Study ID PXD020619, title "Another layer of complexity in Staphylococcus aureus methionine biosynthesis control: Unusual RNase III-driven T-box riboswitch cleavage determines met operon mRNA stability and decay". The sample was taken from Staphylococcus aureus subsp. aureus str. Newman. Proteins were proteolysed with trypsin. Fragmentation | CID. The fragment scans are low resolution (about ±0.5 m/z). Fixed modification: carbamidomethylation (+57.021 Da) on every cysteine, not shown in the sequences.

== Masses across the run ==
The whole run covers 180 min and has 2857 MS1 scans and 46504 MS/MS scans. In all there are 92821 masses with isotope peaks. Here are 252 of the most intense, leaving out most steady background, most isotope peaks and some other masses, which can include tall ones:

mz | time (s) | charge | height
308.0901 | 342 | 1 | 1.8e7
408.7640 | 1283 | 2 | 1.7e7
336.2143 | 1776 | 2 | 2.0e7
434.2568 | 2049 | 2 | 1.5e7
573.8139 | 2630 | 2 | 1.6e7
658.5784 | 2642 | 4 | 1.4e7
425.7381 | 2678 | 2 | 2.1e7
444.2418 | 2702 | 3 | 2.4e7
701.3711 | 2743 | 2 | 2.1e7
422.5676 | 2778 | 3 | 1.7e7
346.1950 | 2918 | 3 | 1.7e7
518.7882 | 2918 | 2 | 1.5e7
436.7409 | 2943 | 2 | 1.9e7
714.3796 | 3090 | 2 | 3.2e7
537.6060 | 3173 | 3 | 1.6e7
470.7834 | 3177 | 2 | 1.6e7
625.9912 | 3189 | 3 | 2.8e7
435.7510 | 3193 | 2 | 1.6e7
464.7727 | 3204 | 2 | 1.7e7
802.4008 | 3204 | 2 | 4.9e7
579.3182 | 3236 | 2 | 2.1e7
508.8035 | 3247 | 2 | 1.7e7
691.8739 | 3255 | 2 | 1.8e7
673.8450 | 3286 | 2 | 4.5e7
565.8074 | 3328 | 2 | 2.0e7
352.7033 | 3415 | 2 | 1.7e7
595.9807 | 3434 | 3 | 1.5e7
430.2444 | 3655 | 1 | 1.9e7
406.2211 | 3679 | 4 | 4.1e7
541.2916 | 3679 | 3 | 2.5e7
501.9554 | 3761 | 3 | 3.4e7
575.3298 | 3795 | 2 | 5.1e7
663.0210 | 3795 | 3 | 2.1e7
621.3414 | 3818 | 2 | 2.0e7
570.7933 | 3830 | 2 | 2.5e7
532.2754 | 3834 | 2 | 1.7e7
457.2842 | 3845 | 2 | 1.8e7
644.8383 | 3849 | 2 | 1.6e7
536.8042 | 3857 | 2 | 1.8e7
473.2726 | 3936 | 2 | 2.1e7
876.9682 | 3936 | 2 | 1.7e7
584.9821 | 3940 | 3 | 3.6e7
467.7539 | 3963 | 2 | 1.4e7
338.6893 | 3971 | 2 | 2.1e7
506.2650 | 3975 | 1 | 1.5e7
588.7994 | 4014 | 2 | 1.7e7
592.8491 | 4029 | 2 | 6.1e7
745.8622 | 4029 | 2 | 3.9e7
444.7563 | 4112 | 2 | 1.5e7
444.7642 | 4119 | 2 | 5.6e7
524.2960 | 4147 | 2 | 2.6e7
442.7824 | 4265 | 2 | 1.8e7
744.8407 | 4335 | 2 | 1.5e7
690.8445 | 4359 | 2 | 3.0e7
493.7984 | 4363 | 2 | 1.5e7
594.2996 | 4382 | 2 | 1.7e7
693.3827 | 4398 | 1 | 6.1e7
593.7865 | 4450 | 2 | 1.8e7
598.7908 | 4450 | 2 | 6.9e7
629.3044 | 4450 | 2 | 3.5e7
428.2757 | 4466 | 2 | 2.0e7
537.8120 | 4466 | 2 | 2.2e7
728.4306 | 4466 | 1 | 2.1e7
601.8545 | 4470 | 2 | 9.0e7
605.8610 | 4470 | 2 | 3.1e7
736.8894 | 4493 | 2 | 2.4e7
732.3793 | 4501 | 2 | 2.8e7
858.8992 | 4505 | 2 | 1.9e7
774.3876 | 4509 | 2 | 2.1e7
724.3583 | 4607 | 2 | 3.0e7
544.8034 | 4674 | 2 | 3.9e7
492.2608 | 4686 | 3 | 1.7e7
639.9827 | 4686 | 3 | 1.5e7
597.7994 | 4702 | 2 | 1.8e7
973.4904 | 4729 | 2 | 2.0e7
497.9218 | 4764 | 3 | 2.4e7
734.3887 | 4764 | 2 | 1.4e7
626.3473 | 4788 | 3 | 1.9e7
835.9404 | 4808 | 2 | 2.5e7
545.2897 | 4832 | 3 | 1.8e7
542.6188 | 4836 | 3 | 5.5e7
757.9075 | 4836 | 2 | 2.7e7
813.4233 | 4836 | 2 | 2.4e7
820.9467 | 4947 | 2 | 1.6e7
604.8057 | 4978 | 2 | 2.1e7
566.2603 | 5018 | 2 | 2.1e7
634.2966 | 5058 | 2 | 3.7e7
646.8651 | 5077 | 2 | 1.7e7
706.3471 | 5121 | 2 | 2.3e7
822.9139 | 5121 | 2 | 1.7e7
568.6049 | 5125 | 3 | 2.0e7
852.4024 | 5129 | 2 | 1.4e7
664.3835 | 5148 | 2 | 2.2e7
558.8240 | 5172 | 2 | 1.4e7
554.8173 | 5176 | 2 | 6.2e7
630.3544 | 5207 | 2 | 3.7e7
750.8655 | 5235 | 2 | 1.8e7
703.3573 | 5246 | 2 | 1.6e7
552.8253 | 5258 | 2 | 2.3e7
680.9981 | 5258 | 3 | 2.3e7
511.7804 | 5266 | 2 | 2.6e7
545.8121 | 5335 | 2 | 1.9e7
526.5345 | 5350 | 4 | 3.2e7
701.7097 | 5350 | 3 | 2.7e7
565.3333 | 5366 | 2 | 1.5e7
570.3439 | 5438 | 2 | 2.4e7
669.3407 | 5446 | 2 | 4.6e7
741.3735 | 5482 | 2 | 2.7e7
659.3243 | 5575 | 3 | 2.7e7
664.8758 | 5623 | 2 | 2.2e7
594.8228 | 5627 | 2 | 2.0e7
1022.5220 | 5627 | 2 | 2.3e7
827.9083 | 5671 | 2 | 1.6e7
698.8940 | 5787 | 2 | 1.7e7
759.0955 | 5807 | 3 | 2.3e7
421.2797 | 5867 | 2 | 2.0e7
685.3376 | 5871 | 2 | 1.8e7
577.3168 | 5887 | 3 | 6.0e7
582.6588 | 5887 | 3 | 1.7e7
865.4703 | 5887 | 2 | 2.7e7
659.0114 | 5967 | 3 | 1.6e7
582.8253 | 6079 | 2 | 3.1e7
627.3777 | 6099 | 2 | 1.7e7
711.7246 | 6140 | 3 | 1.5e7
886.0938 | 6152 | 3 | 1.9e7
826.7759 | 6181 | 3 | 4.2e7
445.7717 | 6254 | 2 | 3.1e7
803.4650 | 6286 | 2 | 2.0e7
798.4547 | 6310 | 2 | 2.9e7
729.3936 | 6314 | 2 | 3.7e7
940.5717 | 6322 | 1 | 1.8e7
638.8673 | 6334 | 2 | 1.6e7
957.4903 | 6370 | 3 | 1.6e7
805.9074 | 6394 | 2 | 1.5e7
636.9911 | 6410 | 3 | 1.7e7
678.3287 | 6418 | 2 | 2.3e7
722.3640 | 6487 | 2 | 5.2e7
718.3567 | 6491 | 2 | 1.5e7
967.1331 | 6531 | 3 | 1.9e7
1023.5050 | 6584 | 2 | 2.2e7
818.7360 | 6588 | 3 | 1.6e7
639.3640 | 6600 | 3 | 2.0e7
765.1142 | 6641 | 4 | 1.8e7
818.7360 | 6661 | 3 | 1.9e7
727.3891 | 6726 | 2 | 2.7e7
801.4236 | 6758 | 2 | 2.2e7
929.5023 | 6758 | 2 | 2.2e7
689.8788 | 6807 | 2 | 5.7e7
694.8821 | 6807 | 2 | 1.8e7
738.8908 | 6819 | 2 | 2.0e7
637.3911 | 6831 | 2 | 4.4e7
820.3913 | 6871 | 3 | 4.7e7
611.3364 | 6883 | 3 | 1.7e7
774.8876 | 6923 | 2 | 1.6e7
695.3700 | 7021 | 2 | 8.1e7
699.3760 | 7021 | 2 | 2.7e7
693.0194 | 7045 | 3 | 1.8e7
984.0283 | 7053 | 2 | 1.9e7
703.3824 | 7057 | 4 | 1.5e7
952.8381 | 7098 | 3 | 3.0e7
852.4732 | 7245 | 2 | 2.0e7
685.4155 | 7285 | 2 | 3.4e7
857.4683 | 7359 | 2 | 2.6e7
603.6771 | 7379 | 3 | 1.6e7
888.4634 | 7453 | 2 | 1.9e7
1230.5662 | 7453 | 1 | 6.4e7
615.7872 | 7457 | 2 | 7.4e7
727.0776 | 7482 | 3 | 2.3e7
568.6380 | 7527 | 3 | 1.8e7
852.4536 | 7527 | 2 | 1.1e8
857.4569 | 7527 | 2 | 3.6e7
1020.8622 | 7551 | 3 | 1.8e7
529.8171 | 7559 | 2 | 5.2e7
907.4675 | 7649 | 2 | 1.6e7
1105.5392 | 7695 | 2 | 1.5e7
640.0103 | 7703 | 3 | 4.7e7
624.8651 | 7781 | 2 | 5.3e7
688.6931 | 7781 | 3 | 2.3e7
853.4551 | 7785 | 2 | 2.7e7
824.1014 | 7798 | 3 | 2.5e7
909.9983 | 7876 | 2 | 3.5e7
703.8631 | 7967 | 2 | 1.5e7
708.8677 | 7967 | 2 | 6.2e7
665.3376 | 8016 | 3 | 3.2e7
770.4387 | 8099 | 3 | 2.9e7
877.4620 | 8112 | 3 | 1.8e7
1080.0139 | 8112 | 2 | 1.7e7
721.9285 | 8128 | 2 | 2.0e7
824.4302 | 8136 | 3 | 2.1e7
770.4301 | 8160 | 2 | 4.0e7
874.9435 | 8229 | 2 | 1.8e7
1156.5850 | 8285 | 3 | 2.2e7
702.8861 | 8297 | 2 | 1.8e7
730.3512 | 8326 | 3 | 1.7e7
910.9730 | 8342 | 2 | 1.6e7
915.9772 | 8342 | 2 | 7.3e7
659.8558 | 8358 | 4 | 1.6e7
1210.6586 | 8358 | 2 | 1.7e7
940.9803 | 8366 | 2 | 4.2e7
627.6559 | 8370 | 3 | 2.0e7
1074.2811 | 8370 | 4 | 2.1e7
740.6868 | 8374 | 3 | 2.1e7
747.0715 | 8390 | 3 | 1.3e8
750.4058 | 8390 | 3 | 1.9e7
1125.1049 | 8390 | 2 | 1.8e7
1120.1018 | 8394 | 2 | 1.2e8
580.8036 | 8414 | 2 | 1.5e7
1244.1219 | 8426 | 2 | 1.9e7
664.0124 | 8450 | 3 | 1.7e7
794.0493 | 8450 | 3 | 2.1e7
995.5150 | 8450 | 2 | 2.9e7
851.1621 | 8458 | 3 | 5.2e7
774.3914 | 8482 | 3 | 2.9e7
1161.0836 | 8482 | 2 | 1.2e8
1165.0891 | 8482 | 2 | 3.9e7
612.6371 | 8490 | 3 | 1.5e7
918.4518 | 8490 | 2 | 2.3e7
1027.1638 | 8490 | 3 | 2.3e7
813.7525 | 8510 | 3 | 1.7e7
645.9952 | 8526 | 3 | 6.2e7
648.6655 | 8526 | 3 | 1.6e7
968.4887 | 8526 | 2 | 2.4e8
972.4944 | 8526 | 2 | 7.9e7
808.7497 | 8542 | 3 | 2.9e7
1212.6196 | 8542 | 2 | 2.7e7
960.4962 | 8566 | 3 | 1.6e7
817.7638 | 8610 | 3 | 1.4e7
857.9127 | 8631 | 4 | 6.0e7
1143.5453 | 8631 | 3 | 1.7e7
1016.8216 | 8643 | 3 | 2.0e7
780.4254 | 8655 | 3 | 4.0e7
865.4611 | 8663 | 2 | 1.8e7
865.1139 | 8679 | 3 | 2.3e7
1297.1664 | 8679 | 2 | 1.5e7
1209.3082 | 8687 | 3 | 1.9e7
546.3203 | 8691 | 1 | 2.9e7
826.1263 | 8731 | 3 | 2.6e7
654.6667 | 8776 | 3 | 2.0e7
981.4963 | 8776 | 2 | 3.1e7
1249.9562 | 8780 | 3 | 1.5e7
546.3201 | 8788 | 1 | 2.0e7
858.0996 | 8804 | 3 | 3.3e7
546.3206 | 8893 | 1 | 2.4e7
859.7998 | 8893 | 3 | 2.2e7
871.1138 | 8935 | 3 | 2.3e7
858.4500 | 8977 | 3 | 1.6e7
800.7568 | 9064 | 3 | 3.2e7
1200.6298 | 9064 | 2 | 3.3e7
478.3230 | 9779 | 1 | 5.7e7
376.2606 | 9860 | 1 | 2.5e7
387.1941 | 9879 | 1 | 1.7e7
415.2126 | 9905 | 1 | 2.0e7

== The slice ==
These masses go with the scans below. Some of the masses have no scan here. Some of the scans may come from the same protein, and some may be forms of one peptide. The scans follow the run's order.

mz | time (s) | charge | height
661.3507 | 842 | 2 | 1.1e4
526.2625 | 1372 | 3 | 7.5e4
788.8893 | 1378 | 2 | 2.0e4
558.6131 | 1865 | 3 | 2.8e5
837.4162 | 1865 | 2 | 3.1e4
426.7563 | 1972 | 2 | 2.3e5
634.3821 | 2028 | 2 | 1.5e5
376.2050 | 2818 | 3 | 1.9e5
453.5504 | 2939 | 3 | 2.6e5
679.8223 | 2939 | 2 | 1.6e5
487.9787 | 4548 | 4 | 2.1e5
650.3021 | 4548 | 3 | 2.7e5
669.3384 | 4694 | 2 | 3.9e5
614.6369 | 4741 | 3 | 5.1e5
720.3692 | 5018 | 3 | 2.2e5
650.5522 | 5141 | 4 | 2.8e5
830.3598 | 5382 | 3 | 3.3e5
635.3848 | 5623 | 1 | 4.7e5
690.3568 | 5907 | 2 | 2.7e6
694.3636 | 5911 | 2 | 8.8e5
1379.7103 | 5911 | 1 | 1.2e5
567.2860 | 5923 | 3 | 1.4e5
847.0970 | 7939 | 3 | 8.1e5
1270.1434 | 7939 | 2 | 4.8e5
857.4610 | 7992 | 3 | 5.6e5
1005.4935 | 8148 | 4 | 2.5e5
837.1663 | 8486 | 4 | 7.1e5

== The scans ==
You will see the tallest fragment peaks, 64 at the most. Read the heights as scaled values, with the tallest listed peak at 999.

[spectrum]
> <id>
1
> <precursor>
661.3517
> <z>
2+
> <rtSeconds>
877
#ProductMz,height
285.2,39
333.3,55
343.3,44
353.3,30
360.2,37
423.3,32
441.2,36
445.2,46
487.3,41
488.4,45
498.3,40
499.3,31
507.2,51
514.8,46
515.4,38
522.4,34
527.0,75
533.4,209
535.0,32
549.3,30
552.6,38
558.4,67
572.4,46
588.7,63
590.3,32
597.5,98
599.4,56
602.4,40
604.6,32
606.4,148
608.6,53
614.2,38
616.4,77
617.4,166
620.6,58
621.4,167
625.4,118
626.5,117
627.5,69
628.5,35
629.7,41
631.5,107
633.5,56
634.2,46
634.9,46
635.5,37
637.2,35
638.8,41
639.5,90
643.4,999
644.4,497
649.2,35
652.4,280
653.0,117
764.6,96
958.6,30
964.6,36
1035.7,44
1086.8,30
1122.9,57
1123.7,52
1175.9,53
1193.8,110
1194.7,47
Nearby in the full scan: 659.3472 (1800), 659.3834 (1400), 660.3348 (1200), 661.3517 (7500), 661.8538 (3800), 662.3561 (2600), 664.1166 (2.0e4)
Rank 1: KASATVEQTSTAK
ID confidence: 99%
Identified fragments:
b(6)	558.4
y(12)++	597.5
y(6)-H2O	617.4
y(6)	635.5
precursor-H2O++	652.4
y(7)	764.6
y(9)	964.6
y(10)	1035.7
b(11)-H2O	1086.8
y(12)	1193.8
y(12) 13C	1194.7

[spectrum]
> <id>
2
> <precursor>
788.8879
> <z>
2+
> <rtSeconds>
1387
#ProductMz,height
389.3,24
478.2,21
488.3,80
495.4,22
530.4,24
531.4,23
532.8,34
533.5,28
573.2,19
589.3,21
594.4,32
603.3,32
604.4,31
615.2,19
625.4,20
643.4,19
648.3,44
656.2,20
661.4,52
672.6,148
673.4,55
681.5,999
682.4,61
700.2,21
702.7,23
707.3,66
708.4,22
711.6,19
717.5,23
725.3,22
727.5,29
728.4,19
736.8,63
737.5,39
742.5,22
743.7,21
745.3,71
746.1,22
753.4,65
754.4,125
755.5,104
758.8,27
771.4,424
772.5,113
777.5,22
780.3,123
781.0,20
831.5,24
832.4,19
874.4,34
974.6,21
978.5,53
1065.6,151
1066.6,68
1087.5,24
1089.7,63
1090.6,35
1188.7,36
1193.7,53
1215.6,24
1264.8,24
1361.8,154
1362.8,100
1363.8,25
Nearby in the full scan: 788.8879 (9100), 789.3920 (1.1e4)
Rank 1: SKPAQSFNNDVNQK
ID confidence: 99%
Identified fragments:
y(3)	389.3
y(4)	488.3
b(5)-NH3	495.4
y(5)	603.3
y(12)-H2O++	672.6
y(12)++	681.5
y(6)	717.5
precursor-H2O++	780.3
y(7)	831.5
b(9)	974.6
y(8)	978.5
y(9)	1065.6
y(9) 13C	1066.6
b(10)	1089.7
b(10) 13C	1090.6
b(11)	1188.7
y(10)	1193.7
y(11)	1264.8
y(12)	1361.8
y(12) 13C	1362.8

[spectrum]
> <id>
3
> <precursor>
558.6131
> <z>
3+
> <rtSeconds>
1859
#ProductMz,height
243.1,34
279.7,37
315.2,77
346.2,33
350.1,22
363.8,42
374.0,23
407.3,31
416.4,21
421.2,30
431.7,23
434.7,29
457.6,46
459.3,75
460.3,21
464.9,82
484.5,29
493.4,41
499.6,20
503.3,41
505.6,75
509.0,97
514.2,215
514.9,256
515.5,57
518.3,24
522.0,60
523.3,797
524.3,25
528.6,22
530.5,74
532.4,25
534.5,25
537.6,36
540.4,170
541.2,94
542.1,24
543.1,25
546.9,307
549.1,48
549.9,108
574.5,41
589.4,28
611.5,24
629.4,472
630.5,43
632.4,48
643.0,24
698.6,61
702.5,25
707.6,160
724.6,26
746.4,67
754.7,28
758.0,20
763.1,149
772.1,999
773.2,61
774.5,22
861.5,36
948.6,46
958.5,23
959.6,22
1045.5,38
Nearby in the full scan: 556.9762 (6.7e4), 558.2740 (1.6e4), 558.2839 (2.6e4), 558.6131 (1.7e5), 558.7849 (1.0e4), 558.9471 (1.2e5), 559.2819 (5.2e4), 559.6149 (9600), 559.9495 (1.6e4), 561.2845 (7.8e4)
Rank 1: AHHIVAPSDNNKEEL
ID confidence: 99%
Identified fragments:
b(3)	346.2
b(7)++	363.8
b(8)++	407.3
b(4)	459.3
b(4) 13C	460.3
b(9)++	464.9
y(9)-H2O++	514.2
y(4)	518.3
y(9)++	523.3
b(5)-H2O	540.4
y(10)-H2O++	549.9
b(6)	629.4
b(6) 13C	630.5
y(5)	632.4
b(12)++	643.0
b(13)++	707.6
y(6)	746.4
b(14)-H2O++	763.1
b(14)++	772.1
y(7)	861.5
y(8)	948.6
y(9)	1045.5

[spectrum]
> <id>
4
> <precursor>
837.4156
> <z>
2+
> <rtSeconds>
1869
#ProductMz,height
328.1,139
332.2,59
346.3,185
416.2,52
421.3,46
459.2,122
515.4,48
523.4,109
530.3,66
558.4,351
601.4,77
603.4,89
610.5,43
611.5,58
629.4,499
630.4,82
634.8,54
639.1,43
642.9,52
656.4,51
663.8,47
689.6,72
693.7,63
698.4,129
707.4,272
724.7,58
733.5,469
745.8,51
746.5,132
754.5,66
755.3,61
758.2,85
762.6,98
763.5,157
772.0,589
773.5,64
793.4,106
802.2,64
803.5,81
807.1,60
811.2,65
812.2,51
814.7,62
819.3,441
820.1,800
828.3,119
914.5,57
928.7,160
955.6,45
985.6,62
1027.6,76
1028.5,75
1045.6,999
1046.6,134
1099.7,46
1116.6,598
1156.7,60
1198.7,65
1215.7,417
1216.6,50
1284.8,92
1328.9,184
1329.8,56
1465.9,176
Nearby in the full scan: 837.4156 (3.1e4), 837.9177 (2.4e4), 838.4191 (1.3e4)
The same neutral mass as scan 3, at another charge and at about the same time. Recurring here: that scan's b(3), b(4), b(6), b(12)++, b(14)++, y(6), y(9) and y(9)++.
Rank 1: AHHIVAPSDNNKEEL
ID confidence: 99%
Identified fragments:
b(3)	346.3
b(4)	459.2
y(9)++	523.4
b(5)	558.4
b(6)-H2O	611.5
b(6)	629.4
b(6) 13C	630.4
b(12)++	642.9
y(13)++	733.5
y(6)	746.5
b(14)++	772.0
y(14)++	802.2
b(9)	928.7
y(9)-H2O	1027.6
y(9)	1045.6
y(9) 13C	1046.6
y(10)	1116.6
b(11)	1156.7
y(11)-NH3	1198.7
y(11)	1215.7
y(11) 13C	1216.6
b(12)	1284.8
y(12)	1328.9
y(12) 13C	1329.8
y(13)	1465.9

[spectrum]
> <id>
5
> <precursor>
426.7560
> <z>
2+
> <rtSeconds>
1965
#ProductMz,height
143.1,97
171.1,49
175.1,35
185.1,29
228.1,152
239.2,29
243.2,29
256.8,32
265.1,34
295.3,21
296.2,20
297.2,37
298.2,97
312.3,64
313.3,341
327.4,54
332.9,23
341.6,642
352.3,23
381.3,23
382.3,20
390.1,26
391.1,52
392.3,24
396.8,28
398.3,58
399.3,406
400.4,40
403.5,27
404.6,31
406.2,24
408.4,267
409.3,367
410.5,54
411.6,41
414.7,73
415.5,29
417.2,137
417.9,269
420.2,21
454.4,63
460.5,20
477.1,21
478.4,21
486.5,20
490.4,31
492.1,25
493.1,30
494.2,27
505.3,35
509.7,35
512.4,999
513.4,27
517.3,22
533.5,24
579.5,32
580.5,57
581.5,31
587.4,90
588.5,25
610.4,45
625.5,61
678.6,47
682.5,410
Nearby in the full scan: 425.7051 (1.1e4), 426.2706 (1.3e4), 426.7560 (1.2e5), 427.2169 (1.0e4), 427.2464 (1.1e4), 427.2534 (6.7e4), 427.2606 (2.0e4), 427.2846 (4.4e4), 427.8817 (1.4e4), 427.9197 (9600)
Rank 1: GLGIISHR
ID confidence: 99%
Identified fragments:
a(2)	143.1
b(3)	228.1
y(2)-NH3	295.3
y(2)	312.3
y(5)++	313.3
y(6)++	341.6
y(3)-H2O	381.3
y(3)	399.3
y(3) 13C	400.4
precursor-H2O++	417.9
b(5)	454.4
y(4)	512.4
y(5)	625.5
b(7)	678.6
y(6)	682.5

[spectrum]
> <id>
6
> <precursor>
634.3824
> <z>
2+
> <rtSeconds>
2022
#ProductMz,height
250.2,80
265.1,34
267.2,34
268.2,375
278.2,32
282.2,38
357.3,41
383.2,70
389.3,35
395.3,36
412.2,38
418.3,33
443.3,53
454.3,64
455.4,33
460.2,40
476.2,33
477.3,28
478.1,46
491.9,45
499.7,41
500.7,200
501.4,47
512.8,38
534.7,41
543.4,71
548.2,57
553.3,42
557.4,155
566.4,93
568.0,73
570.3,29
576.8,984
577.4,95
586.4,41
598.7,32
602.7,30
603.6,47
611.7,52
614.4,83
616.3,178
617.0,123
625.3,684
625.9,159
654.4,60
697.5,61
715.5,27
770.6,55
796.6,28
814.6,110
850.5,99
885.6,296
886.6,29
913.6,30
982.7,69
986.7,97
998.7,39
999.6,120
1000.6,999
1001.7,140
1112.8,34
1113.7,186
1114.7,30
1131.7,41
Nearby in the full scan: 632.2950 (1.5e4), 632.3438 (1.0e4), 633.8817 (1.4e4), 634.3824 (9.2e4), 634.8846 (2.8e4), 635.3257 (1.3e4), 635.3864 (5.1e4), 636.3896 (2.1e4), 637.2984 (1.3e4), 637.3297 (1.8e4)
Rank 1: unassigned

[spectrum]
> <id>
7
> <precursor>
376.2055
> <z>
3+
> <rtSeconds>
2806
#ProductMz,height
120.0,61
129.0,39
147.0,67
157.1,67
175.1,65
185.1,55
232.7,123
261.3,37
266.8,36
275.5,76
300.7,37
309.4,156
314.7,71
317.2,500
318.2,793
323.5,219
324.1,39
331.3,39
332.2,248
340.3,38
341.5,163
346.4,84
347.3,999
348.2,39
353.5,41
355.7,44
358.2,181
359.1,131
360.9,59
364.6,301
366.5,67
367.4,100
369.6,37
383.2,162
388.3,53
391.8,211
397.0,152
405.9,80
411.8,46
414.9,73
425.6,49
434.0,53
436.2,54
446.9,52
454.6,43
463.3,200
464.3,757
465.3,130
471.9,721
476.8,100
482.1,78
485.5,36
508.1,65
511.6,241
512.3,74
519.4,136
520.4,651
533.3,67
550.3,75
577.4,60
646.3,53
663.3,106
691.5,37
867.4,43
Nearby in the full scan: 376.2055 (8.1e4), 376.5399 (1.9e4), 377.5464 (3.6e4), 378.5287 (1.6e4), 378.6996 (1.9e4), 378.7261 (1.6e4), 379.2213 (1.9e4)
Rank 1: SPNHNLFGIK
ID confidence: 99%
Identified fragments:
imm(F)	120.0
y(1)	147.0
a(2)	157.1
b(2)	185.1
y(4)++	232.7
y(3)	317.2
b(6)++	332.2
y(6)++	346.4
y(9)+++	347.3
b(7)++	405.9
y(7)++	414.9
b(4)	436.2
y(4)	464.3
y(4) 13C	465.3
y(8)++	471.9
y(9)++	520.4
b(5)	550.3
y(5)	577.4
b(6)	663.3
y(6)	691.5
b(8)	867.4

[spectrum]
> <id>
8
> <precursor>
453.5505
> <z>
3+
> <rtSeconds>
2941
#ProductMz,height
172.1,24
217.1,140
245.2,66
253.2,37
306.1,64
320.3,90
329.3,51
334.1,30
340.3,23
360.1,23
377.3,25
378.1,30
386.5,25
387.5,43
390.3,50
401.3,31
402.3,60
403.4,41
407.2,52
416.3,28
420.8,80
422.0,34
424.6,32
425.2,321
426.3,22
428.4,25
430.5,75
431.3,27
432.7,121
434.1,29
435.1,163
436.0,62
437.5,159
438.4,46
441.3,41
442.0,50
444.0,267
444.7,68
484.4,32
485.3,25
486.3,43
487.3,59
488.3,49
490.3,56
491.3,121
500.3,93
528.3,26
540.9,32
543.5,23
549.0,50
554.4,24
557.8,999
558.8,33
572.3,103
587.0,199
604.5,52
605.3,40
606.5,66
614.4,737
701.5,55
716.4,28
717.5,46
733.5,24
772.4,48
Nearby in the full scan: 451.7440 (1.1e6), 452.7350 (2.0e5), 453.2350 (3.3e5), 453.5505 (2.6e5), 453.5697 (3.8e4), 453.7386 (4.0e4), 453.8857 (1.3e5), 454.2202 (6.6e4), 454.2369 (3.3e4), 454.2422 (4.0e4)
Rank 1: MLDEHEITSQR
ID confidence: 99%
Identified fragments:
a(2)	217.1
b(2)	245.2
b(3)	360.1
y(3)	390.3
b(7)++	435.1
y(4)	491.3
y(8)++	500.3
y(9)++	557.8
y(5)	604.5
y(10)++	614.4
y(6)	733.5

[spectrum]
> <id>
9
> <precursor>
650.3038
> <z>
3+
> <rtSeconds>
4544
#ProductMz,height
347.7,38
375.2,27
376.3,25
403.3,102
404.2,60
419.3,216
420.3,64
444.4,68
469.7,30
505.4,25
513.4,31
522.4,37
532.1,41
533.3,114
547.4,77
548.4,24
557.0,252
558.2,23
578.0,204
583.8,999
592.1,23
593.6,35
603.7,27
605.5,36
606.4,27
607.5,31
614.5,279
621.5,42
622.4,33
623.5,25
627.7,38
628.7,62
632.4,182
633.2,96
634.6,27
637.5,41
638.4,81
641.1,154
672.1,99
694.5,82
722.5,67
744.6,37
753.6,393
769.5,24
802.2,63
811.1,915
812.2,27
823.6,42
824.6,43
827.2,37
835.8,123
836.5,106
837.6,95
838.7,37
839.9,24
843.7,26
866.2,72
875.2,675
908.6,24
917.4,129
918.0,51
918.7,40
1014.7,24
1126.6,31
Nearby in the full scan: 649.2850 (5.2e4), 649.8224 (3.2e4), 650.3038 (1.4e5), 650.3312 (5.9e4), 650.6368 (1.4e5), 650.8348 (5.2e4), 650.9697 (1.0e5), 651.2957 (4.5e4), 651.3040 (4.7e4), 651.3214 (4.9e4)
Rank 1: SIKDYDDSSDEFKPFR
ID confidence: 99%
Identified fragments:
y(3) or b(7)++	419.3
b(4)	444.4
y(8)++	513.4
y(4)	547.4
y(4) 13C	548.4
y(9)++	557.0
y(14)+++	583.8
b(5)	607.5
y(10)++	614.5
y(11)++	672.1
y(5)	694.5
b(6)	722.5
y(12)++	753.6
y(13)++	811.1
y(6)	823.6
y(14)++	875.2
b(10)	1126.6

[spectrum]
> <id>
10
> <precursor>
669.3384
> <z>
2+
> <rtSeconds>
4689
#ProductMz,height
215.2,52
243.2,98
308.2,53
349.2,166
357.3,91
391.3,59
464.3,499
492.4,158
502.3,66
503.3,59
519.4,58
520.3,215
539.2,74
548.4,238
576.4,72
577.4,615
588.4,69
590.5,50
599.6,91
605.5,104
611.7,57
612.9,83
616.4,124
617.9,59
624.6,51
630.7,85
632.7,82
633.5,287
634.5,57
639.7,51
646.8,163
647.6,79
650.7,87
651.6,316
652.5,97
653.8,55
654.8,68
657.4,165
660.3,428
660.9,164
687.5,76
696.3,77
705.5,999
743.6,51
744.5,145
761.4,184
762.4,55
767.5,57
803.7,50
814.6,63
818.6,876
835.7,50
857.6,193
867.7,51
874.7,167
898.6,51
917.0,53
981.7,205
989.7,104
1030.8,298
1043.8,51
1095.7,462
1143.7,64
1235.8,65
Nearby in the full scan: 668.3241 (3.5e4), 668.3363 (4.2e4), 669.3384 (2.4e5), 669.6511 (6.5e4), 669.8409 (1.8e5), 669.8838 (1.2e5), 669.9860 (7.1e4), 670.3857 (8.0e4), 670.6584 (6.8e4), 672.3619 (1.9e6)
Rank 1: LENYLQIDSSR
ID confidence: 99%
Identified fragments:
a(2)	215.2
b(2)	243.2
y(3)	349.2
b(3)	357.3
y(4)	464.3
a(4)	492.4
b(4)-H2O	502.3
b(4)	520.3
y(9)++	548.4
y(5)	577.4
y(10)++	612.9
b(5)-NH3	616.4
b(5)	633.5
b(5) 13C	634.5
precursor-H2O++	660.3
y(6)-H2O	687.5
y(6)	705.5
b(6)-NH3	744.5
b(6)	761.4
b(6) 13C	762.4
y(7)	818.6
b(7)-NH3	857.6
b(7)	874.7
y(8)	981.7
b(8)	989.7
y(9)	1095.7

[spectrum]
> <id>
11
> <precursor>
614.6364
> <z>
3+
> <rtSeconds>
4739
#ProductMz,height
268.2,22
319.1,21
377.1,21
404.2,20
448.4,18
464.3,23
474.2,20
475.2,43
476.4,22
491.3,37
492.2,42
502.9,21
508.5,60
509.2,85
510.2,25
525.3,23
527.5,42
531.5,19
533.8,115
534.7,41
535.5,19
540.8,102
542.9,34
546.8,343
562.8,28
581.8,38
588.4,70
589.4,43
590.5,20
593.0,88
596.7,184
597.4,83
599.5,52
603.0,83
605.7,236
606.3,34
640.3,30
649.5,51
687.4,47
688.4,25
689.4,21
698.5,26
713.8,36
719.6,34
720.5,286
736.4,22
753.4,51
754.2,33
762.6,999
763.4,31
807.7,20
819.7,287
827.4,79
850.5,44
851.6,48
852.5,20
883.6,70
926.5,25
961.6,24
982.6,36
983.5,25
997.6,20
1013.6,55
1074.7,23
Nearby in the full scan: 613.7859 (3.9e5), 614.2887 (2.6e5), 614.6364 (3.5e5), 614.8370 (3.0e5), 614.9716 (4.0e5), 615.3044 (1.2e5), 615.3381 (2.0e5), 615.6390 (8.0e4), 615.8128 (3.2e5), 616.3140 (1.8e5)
Rank 1: GFNPELMSATIHTPGGGR
ID confidence: 90%
Identified fragments:
b(3)	319.1
y(16)-H2O+++	540.8
y(16)+++	546.8
y(12)++	593.0
y(14)++	713.8
y(15)++	762.6
y(16)++	819.7

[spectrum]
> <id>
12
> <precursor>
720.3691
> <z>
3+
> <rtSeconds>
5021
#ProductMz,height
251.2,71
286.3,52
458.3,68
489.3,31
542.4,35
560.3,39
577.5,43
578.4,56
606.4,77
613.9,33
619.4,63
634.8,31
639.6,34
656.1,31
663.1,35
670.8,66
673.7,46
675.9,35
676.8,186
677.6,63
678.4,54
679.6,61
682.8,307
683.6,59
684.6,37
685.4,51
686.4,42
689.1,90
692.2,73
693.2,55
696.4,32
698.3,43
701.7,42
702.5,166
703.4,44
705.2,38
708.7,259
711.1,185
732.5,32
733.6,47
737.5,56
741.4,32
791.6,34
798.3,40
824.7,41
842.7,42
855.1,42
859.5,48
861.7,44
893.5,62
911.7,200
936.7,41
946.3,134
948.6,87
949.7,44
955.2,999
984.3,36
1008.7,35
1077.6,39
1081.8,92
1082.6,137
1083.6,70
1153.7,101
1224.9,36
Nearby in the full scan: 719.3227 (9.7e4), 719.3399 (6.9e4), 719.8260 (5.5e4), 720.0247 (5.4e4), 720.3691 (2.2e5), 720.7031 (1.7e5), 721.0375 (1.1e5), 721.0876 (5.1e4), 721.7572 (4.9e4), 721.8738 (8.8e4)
Rank 1: IHSINIKEFETNCDGILR
ID confidence: 99%
Identified fragments:
b(2)	251.2
y(4)	458.3
b(10)++	606.4
y(17)-H2O+++ or y(11)++	676.8
y(17)+++	682.8
y(12)++	741.4
y(14)++	855.1
y(15)++	911.7
y(16)-H2O++ or y(16)-NH3++	946.3
y(8)	948.6
y(8) 13C	949.7
y(16)++	955.2
y(9)	1077.6
b(9)	1082.6
b(9) 13C	1083.6

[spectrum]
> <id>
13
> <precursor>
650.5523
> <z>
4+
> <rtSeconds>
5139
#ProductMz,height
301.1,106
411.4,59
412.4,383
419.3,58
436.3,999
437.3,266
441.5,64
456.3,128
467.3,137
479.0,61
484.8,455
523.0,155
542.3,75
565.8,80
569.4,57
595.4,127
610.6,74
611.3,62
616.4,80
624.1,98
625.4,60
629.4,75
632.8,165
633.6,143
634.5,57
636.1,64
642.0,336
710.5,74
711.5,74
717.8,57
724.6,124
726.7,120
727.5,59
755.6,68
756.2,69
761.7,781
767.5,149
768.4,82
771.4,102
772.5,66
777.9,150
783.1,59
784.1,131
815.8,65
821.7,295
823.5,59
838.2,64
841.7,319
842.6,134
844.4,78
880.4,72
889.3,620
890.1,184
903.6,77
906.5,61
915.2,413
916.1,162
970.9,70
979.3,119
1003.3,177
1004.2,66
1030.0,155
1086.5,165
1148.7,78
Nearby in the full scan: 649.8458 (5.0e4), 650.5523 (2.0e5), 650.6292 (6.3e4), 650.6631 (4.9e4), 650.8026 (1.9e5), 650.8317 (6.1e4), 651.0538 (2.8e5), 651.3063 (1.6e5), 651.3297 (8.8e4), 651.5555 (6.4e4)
Rank 1: HYQLTQFDDERMPDLDKYER
ID confidence: 99%
Identified fragments:
b(2)	301.1
y(6)++	412.4
y(3)	467.3
y(11)+++	484.8
y(12)+++	523.0
b(4)	542.3
y(4)	595.4
b(5)-H2O	625.4
y(5)	710.5
y(17)+++	724.6
y(11)++	726.7
b(6)	771.4
b(6) 13C	772.5
b(12)++	783.1
y(12)++	784.1
y(19)+++	821.7
y(6)	823.5
y(13)++	841.7
b(14)++	889.3
y(14)++	915.2
y(15)++	979.3
b(16)++	1003.3

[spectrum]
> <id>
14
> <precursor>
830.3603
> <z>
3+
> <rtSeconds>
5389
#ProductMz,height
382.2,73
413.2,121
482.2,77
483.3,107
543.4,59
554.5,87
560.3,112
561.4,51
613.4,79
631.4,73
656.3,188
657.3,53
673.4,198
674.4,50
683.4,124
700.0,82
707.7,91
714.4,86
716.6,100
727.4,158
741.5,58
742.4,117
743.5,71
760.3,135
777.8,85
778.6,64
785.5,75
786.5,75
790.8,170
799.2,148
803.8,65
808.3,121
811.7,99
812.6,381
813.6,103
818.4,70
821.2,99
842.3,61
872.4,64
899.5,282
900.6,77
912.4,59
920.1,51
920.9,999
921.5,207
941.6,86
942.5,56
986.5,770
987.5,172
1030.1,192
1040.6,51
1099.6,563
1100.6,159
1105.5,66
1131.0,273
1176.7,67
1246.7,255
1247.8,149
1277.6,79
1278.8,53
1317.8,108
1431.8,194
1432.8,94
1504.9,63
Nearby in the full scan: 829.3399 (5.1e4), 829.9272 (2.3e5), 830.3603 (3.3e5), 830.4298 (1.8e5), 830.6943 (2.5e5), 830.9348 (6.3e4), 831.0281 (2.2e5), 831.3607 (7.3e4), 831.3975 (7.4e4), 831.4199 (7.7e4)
Rank 1: EVSDSMPYPHGQCTWYVYNR
ID confidence: 99%
Identified fragments:
b(4)-H2O	413.2
b(6)-H2O	631.4
y(5)	714.4
y(11)++	742.4
y(12)++	790.8
y(13)++	872.4
y(14)++	920.9
y(15)++	986.5
y(16)++	1030.1
y(18)++	1131.0

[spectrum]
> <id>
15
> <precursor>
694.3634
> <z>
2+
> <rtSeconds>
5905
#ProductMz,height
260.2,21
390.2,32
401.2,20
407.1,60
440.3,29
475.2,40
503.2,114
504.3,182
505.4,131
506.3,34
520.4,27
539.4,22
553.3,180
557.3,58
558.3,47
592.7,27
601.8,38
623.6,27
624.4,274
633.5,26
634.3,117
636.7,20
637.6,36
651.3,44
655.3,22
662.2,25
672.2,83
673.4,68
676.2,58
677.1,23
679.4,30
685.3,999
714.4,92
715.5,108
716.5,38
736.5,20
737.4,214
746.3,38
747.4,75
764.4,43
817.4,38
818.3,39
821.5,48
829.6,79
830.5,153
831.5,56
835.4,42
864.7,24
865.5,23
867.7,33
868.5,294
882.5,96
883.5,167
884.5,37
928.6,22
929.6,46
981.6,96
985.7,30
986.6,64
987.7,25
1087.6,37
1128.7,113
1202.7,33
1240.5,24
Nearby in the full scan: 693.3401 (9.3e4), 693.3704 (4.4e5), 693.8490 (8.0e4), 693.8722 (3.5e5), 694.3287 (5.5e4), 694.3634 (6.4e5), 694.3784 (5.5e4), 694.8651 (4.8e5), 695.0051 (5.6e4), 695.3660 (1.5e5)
Rank 1: QMFIMLAPTAEK(+8)
ID confidence: 99%
Identified fragments:
b(2)	260.2
b(3)-NH3	390.2
b(3)	407.1
b(4)-NH3	503.2
b(4)	520.4
y(5)	553.3
y(6)	624.4
b(5)-NH3	634.3
b(5)	651.3
precursor-H2O++	685.3
y(7)	737.4
b(6)-H2O	746.3
b(6)-NH3	747.4
b(6)	764.4
b(7)-H2O	817.4
b(7)-NH3	818.3
b(7)	835.4
y(8)	868.5
y(9)	981.6
b(10)-NH3	1087.6
y(10)	1128.7

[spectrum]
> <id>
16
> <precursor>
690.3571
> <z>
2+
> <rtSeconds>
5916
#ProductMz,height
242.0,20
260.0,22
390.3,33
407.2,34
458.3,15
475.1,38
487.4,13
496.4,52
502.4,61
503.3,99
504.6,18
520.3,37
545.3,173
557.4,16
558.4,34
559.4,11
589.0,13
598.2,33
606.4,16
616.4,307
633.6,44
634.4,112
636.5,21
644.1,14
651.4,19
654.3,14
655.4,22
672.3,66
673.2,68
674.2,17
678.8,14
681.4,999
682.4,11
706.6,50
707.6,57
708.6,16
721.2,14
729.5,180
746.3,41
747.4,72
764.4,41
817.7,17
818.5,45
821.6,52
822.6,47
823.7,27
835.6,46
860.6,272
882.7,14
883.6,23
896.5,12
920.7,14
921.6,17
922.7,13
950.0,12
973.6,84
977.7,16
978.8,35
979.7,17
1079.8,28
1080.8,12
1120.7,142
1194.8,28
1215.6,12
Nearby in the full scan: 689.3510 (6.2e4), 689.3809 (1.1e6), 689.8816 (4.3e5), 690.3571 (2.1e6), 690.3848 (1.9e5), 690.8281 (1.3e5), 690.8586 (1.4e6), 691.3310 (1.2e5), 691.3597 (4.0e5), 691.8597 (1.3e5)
Relative to scan 15, this peptide measures about 8.01 Da lighter. The peaks in common include that scan's b(3), b(4), b(6) and b(7). Moved by the same mass: scan 15's y(5) to 545.3, y(6) to 616.4, y(7) to 729.5, y(8) to 860.6, y(9) to 973.6.
Rank 1: QMFIMLAPTAEK
ID confidence: 99%
Identified fragments:
b(3)-NH3	390.3
b(3)	407.2
b(4)-H2O	502.4
b(4)-NH3	503.3
b(4)	520.3
y(5)	545.3
y(6)	616.4
b(5)-NH3	634.4
precursor-H2O++	681.4
y(7)	729.5
b(6)-NH3	747.4
b(6)	764.4
b(7)-NH3	818.5
b(7)	835.6
y(8)	860.6
y(9)	973.6
y(10)	1120.7

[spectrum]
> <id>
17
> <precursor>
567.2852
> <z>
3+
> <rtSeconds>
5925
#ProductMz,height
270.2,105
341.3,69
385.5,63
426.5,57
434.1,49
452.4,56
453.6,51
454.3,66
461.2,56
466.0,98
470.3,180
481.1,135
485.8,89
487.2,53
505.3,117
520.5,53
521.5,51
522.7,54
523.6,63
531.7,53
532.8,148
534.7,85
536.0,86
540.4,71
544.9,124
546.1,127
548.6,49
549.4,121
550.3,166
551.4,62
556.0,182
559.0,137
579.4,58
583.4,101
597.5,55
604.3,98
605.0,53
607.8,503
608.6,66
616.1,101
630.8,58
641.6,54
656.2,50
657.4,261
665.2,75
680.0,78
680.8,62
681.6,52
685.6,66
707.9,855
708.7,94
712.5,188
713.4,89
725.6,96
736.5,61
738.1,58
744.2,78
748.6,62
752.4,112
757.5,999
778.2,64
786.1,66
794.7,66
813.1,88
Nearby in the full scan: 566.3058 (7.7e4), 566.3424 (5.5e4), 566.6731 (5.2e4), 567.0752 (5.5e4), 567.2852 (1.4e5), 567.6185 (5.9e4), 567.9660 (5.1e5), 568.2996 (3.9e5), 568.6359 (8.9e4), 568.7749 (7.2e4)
Rank 1: IK(+8)DIYESMEEIADK(+8)
ID confidence: 50%
Identified fragments:
y(2)	270.2
y(3)	341.3
y(4)	454.3
y(8)++	466.0
b(8)-H2O++	485.8
b(9)-H2O++	550.3
y(5)	583.4
y(6)	712.5
y(6) 13C	713.4
b(6)-H2O	752.4

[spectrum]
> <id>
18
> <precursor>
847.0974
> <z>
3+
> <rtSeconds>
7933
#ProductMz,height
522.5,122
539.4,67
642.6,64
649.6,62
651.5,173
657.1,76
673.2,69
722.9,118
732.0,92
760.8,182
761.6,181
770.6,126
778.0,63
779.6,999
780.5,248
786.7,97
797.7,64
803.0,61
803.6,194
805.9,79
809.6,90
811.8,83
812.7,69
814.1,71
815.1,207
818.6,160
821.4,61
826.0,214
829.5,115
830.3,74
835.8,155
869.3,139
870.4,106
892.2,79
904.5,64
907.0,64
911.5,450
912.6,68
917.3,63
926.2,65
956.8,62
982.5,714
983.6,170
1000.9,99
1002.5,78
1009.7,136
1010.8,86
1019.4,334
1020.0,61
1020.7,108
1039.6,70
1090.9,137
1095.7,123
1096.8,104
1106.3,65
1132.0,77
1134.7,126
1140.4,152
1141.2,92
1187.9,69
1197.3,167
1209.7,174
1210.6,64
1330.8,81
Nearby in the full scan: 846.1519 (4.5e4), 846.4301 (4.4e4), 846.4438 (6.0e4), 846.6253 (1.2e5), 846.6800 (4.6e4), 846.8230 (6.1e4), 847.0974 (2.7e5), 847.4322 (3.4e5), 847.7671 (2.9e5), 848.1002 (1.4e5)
Rank 1: FISNNNITDPTLNLAMEEYVLK
ID confidence: 99%
Identified fragments:
y(4)	522.5
y(5)	651.5
b(12)-H2O++	657.1
b(13)++	722.9
b(14)-H2O++	770.6
b(14)++	779.6
y(6)	780.5
b(7)	803.6
y(14)-H2O++	809.6
b(15)++	815.1
y(14)++	818.6
y(15)++	869.3
b(8)	904.5
y(7)	911.5
y(7) 13C	912.6
y(8)	982.5
y(8) 13C	983.6
b(9)-NH3	1002.5
b(18)++	1009.7
b(9)	1019.4
y(18)++	1039.6
y(9)	1095.7
y(20)++	1140.4
b(21)++	1197.3
y(10)	1209.7
y(10) 13C	1210.6
b(12)	1330.8

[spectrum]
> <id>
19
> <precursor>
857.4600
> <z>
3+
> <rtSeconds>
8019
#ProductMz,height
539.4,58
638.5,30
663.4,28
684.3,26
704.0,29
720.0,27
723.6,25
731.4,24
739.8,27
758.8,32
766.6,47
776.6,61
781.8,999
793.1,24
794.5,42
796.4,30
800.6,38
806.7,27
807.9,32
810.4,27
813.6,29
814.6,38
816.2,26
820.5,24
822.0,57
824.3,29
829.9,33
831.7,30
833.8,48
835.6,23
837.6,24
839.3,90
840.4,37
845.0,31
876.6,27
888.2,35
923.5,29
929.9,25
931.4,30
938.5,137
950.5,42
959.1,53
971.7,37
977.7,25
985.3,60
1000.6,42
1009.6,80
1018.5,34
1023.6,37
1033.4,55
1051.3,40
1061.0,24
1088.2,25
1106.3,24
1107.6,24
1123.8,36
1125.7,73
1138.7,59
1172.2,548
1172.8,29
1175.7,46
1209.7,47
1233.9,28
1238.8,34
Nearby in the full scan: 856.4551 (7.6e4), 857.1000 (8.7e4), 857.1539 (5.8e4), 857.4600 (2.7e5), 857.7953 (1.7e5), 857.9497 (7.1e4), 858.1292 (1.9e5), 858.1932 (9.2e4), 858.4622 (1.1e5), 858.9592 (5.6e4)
Rank 1: NLPAEESYFLFYINRPSIIVGK
ID confidence: 90%
Identified fragments:
y(20)+++	781.8
y(20)++	1172.2

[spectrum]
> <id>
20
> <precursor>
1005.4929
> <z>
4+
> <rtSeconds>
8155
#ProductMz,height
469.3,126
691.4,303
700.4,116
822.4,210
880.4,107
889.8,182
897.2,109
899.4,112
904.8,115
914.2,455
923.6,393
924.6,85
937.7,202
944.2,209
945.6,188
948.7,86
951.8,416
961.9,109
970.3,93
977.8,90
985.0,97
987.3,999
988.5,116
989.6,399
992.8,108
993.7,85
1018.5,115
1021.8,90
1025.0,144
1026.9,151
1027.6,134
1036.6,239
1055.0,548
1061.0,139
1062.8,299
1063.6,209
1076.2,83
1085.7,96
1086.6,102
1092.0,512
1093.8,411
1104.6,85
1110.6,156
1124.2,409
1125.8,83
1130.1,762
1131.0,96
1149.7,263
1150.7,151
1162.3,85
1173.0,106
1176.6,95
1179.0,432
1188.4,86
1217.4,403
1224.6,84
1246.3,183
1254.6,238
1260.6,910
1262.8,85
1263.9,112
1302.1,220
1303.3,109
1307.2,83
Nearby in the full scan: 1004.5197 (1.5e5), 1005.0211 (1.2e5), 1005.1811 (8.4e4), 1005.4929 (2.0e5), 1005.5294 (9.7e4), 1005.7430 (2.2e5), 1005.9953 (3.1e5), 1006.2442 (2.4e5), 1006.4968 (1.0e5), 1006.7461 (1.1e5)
Rank 1: QIEDFNSNIEYNQTHPDSIFVQHLLITMPQSFGR
ID confidence: 99%
Identified fragments:
y(6)	691.4
y(12)++	700.4
y(7)	822.4
y(8)	923.6
y(8) 13C	924.6
y(16)++ or y(24)+++	944.2
y(17)++ or y(25)+++	987.3
y(9)	1036.6
y(28)+++	1092.0
y(19)++	1093.8
y(10)	1149.7
y(10) 13C	1150.7
y(20)++	1162.3
y(30)+++	1179.0
y(31)+++	1217.4
y(11)	1262.8

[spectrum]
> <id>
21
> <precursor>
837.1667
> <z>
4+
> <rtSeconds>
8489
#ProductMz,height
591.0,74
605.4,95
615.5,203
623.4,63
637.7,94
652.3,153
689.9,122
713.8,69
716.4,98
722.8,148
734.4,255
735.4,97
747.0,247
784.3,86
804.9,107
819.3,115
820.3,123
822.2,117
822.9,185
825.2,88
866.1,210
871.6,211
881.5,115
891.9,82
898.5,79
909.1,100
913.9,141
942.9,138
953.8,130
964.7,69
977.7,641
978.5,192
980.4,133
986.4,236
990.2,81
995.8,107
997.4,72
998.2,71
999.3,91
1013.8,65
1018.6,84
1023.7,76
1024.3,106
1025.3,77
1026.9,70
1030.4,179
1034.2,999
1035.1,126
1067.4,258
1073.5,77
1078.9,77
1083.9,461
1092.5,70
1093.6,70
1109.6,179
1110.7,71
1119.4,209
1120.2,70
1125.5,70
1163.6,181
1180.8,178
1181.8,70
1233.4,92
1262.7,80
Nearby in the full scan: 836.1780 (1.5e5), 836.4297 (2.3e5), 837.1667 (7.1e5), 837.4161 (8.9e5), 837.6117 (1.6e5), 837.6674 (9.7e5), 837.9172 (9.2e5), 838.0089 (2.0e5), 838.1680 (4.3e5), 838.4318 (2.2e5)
Rank 1: IKDIYESMEEIADKCQIVANNFETIIMK
ID confidence: 99%
Identified fragments:
y(10)++	591.0
y(5)	605.4
b(5)-H2O	615.5
y(6)-H2O	716.4
y(6)	734.4
y(6) 13C	735.4
y(7)	881.5
b(16)++	977.7
b(8)	980.4
b(17)++	1034.2
b(18)++	1083.9
y(9) or b(9)	1109.6
y(19)++ or b(19)++	1119.4
y(10)-NH3	1163.6
y(10)	1180.8
y(10) 13C	1181.8
b(21)++	1233.4
y(11)-NH3	1262.7

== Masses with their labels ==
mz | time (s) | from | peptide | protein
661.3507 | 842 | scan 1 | KASATVEQTSTAK | Dihydrolipoamide acetyltransferase component of pyruvate dehydrogenase complex (A0A0H3K8P0)
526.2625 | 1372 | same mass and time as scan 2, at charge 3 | SKPAQSFNNDVNQK | N-acetylmuramoyl-L-alanine amidase domain protein (A0A0H3KJ61)
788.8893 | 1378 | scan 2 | SKPAQSFNNDVNQK | N-acetylmuramoyl-L-alanine amidase domain protein (A0A0H3KJ61)
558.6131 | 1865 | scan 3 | AHHIVAPSDNNKEEL | tdk
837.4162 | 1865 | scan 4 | AHHIVAPSDNNKEEL | tdk
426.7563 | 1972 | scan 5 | GLGIISHR | N-acetylmuramoyl-L-alanine amidase domain protein (A0A0H3KJ61)
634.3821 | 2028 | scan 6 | unlabelled | -
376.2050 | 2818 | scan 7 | SPNHNLFGIK | N-acetylmuramoyl-L-alanine amidase domain protein (A0A0H3KJ61)
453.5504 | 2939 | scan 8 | MLDEHEITSQR | Cytokinin riboside 5'-monophosphate phosphoribohydrolase (A0A0H3KBF3)
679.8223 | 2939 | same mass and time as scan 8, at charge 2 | MLDEHEITSQR | Cytokinin riboside 5'-monophosphate phosphoribohydrolase (A0A0H3KBF3)
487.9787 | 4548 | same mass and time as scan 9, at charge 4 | SIKDYDDSSDEFKPFR | N-acetylmuramoyl-L-alanine amidase domain protein (A0A0H3KJ61)
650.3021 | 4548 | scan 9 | SIKDYDDSSDEFKPFR | N-acetylmuramoyl-L-alanine amidase domain protein (A0A0H3KJ61)
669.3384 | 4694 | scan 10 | LENYLQIDSSR | N-acetyltransferase family protein (A0A0H3KAT2)
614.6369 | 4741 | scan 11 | GFNPELMSATIHTPGGGR | N-acetyltransferase family protein (A0A0H3KAT2)
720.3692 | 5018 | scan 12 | IHSINIKEFETNCDGILR | Uncharacterized protein (A0A0H3K7D8)
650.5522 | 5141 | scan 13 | HYQLTQFDDERMPDLDKYER | N-acetylmuramoyl-L-alanine amidase domain protein (A0A0H3KJ61)
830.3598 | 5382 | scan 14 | EVSDSMPYPHGQCTWYVYNR | N-acetylmuramoyl-L-alanine amidase domain protein (A0A0H3KJ61)
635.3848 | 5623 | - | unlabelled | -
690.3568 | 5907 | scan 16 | QMFIMLAPTAEK | infC
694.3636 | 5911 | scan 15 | QMFIMLAPTAEK(+8) | infC
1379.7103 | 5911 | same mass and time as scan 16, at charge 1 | QMFIMLAPTAEK | infC
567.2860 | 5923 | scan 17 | IK(+8)DIYESMEEIADK(+8) (uncertain) | Uncharacterized protein (A0A0H3K7D8), if the peptide is right
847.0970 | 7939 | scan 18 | FISNNNITDPTLNLAMEEYVLK | SAV1028
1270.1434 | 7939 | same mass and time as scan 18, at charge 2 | FISNNNITDPTLNLAMEEYVLK | SAV1028
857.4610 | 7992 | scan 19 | NLPAEESYFLFYINRPSIIVGK | SAV1028
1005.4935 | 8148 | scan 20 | QIEDFNSNIEYNQTHPDSIFVQHLLITMPQSFGR | N-acetyltransferase family protein (A0A0H3KAT2)
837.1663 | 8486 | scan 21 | IKDIYESMEEIADKCQIVANNFETIIMK | Uncharacterized protein (A0A0H3K7D8)

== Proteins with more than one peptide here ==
- Scans 2, 5, 7, 9, 13 and 14: 6 peptides of N-acetylmuramoyl-L-alanine amidase domain protein (NWMN_2543, A0A0H3KJ61). These scans cover residues 276-289, 363-372, 465-520 and 596-603 of its 619 residues.
- Scans 10, 11 and 20: 3 peptides of N-acetyltransferase family protein (NWMN_2596, A0A0H3KAT2). These scans cover residues 6-16, 84-101 and 185-218 of its 264 residues.
- Scans 12 and 21: 2 peptides of Uncharacterized protein (NWMN_0632, A0A0H3K7D8). These scans cover residues 140-157 and 176-203 of its 205 residues. Scan 17 may belong here too.
- Scans 18 and 19: 2 peptides of Lipoate--protein ligase 1 (SAV1028, A0A0H3JR16). These scans cover residues 3-46 of its 328 residues.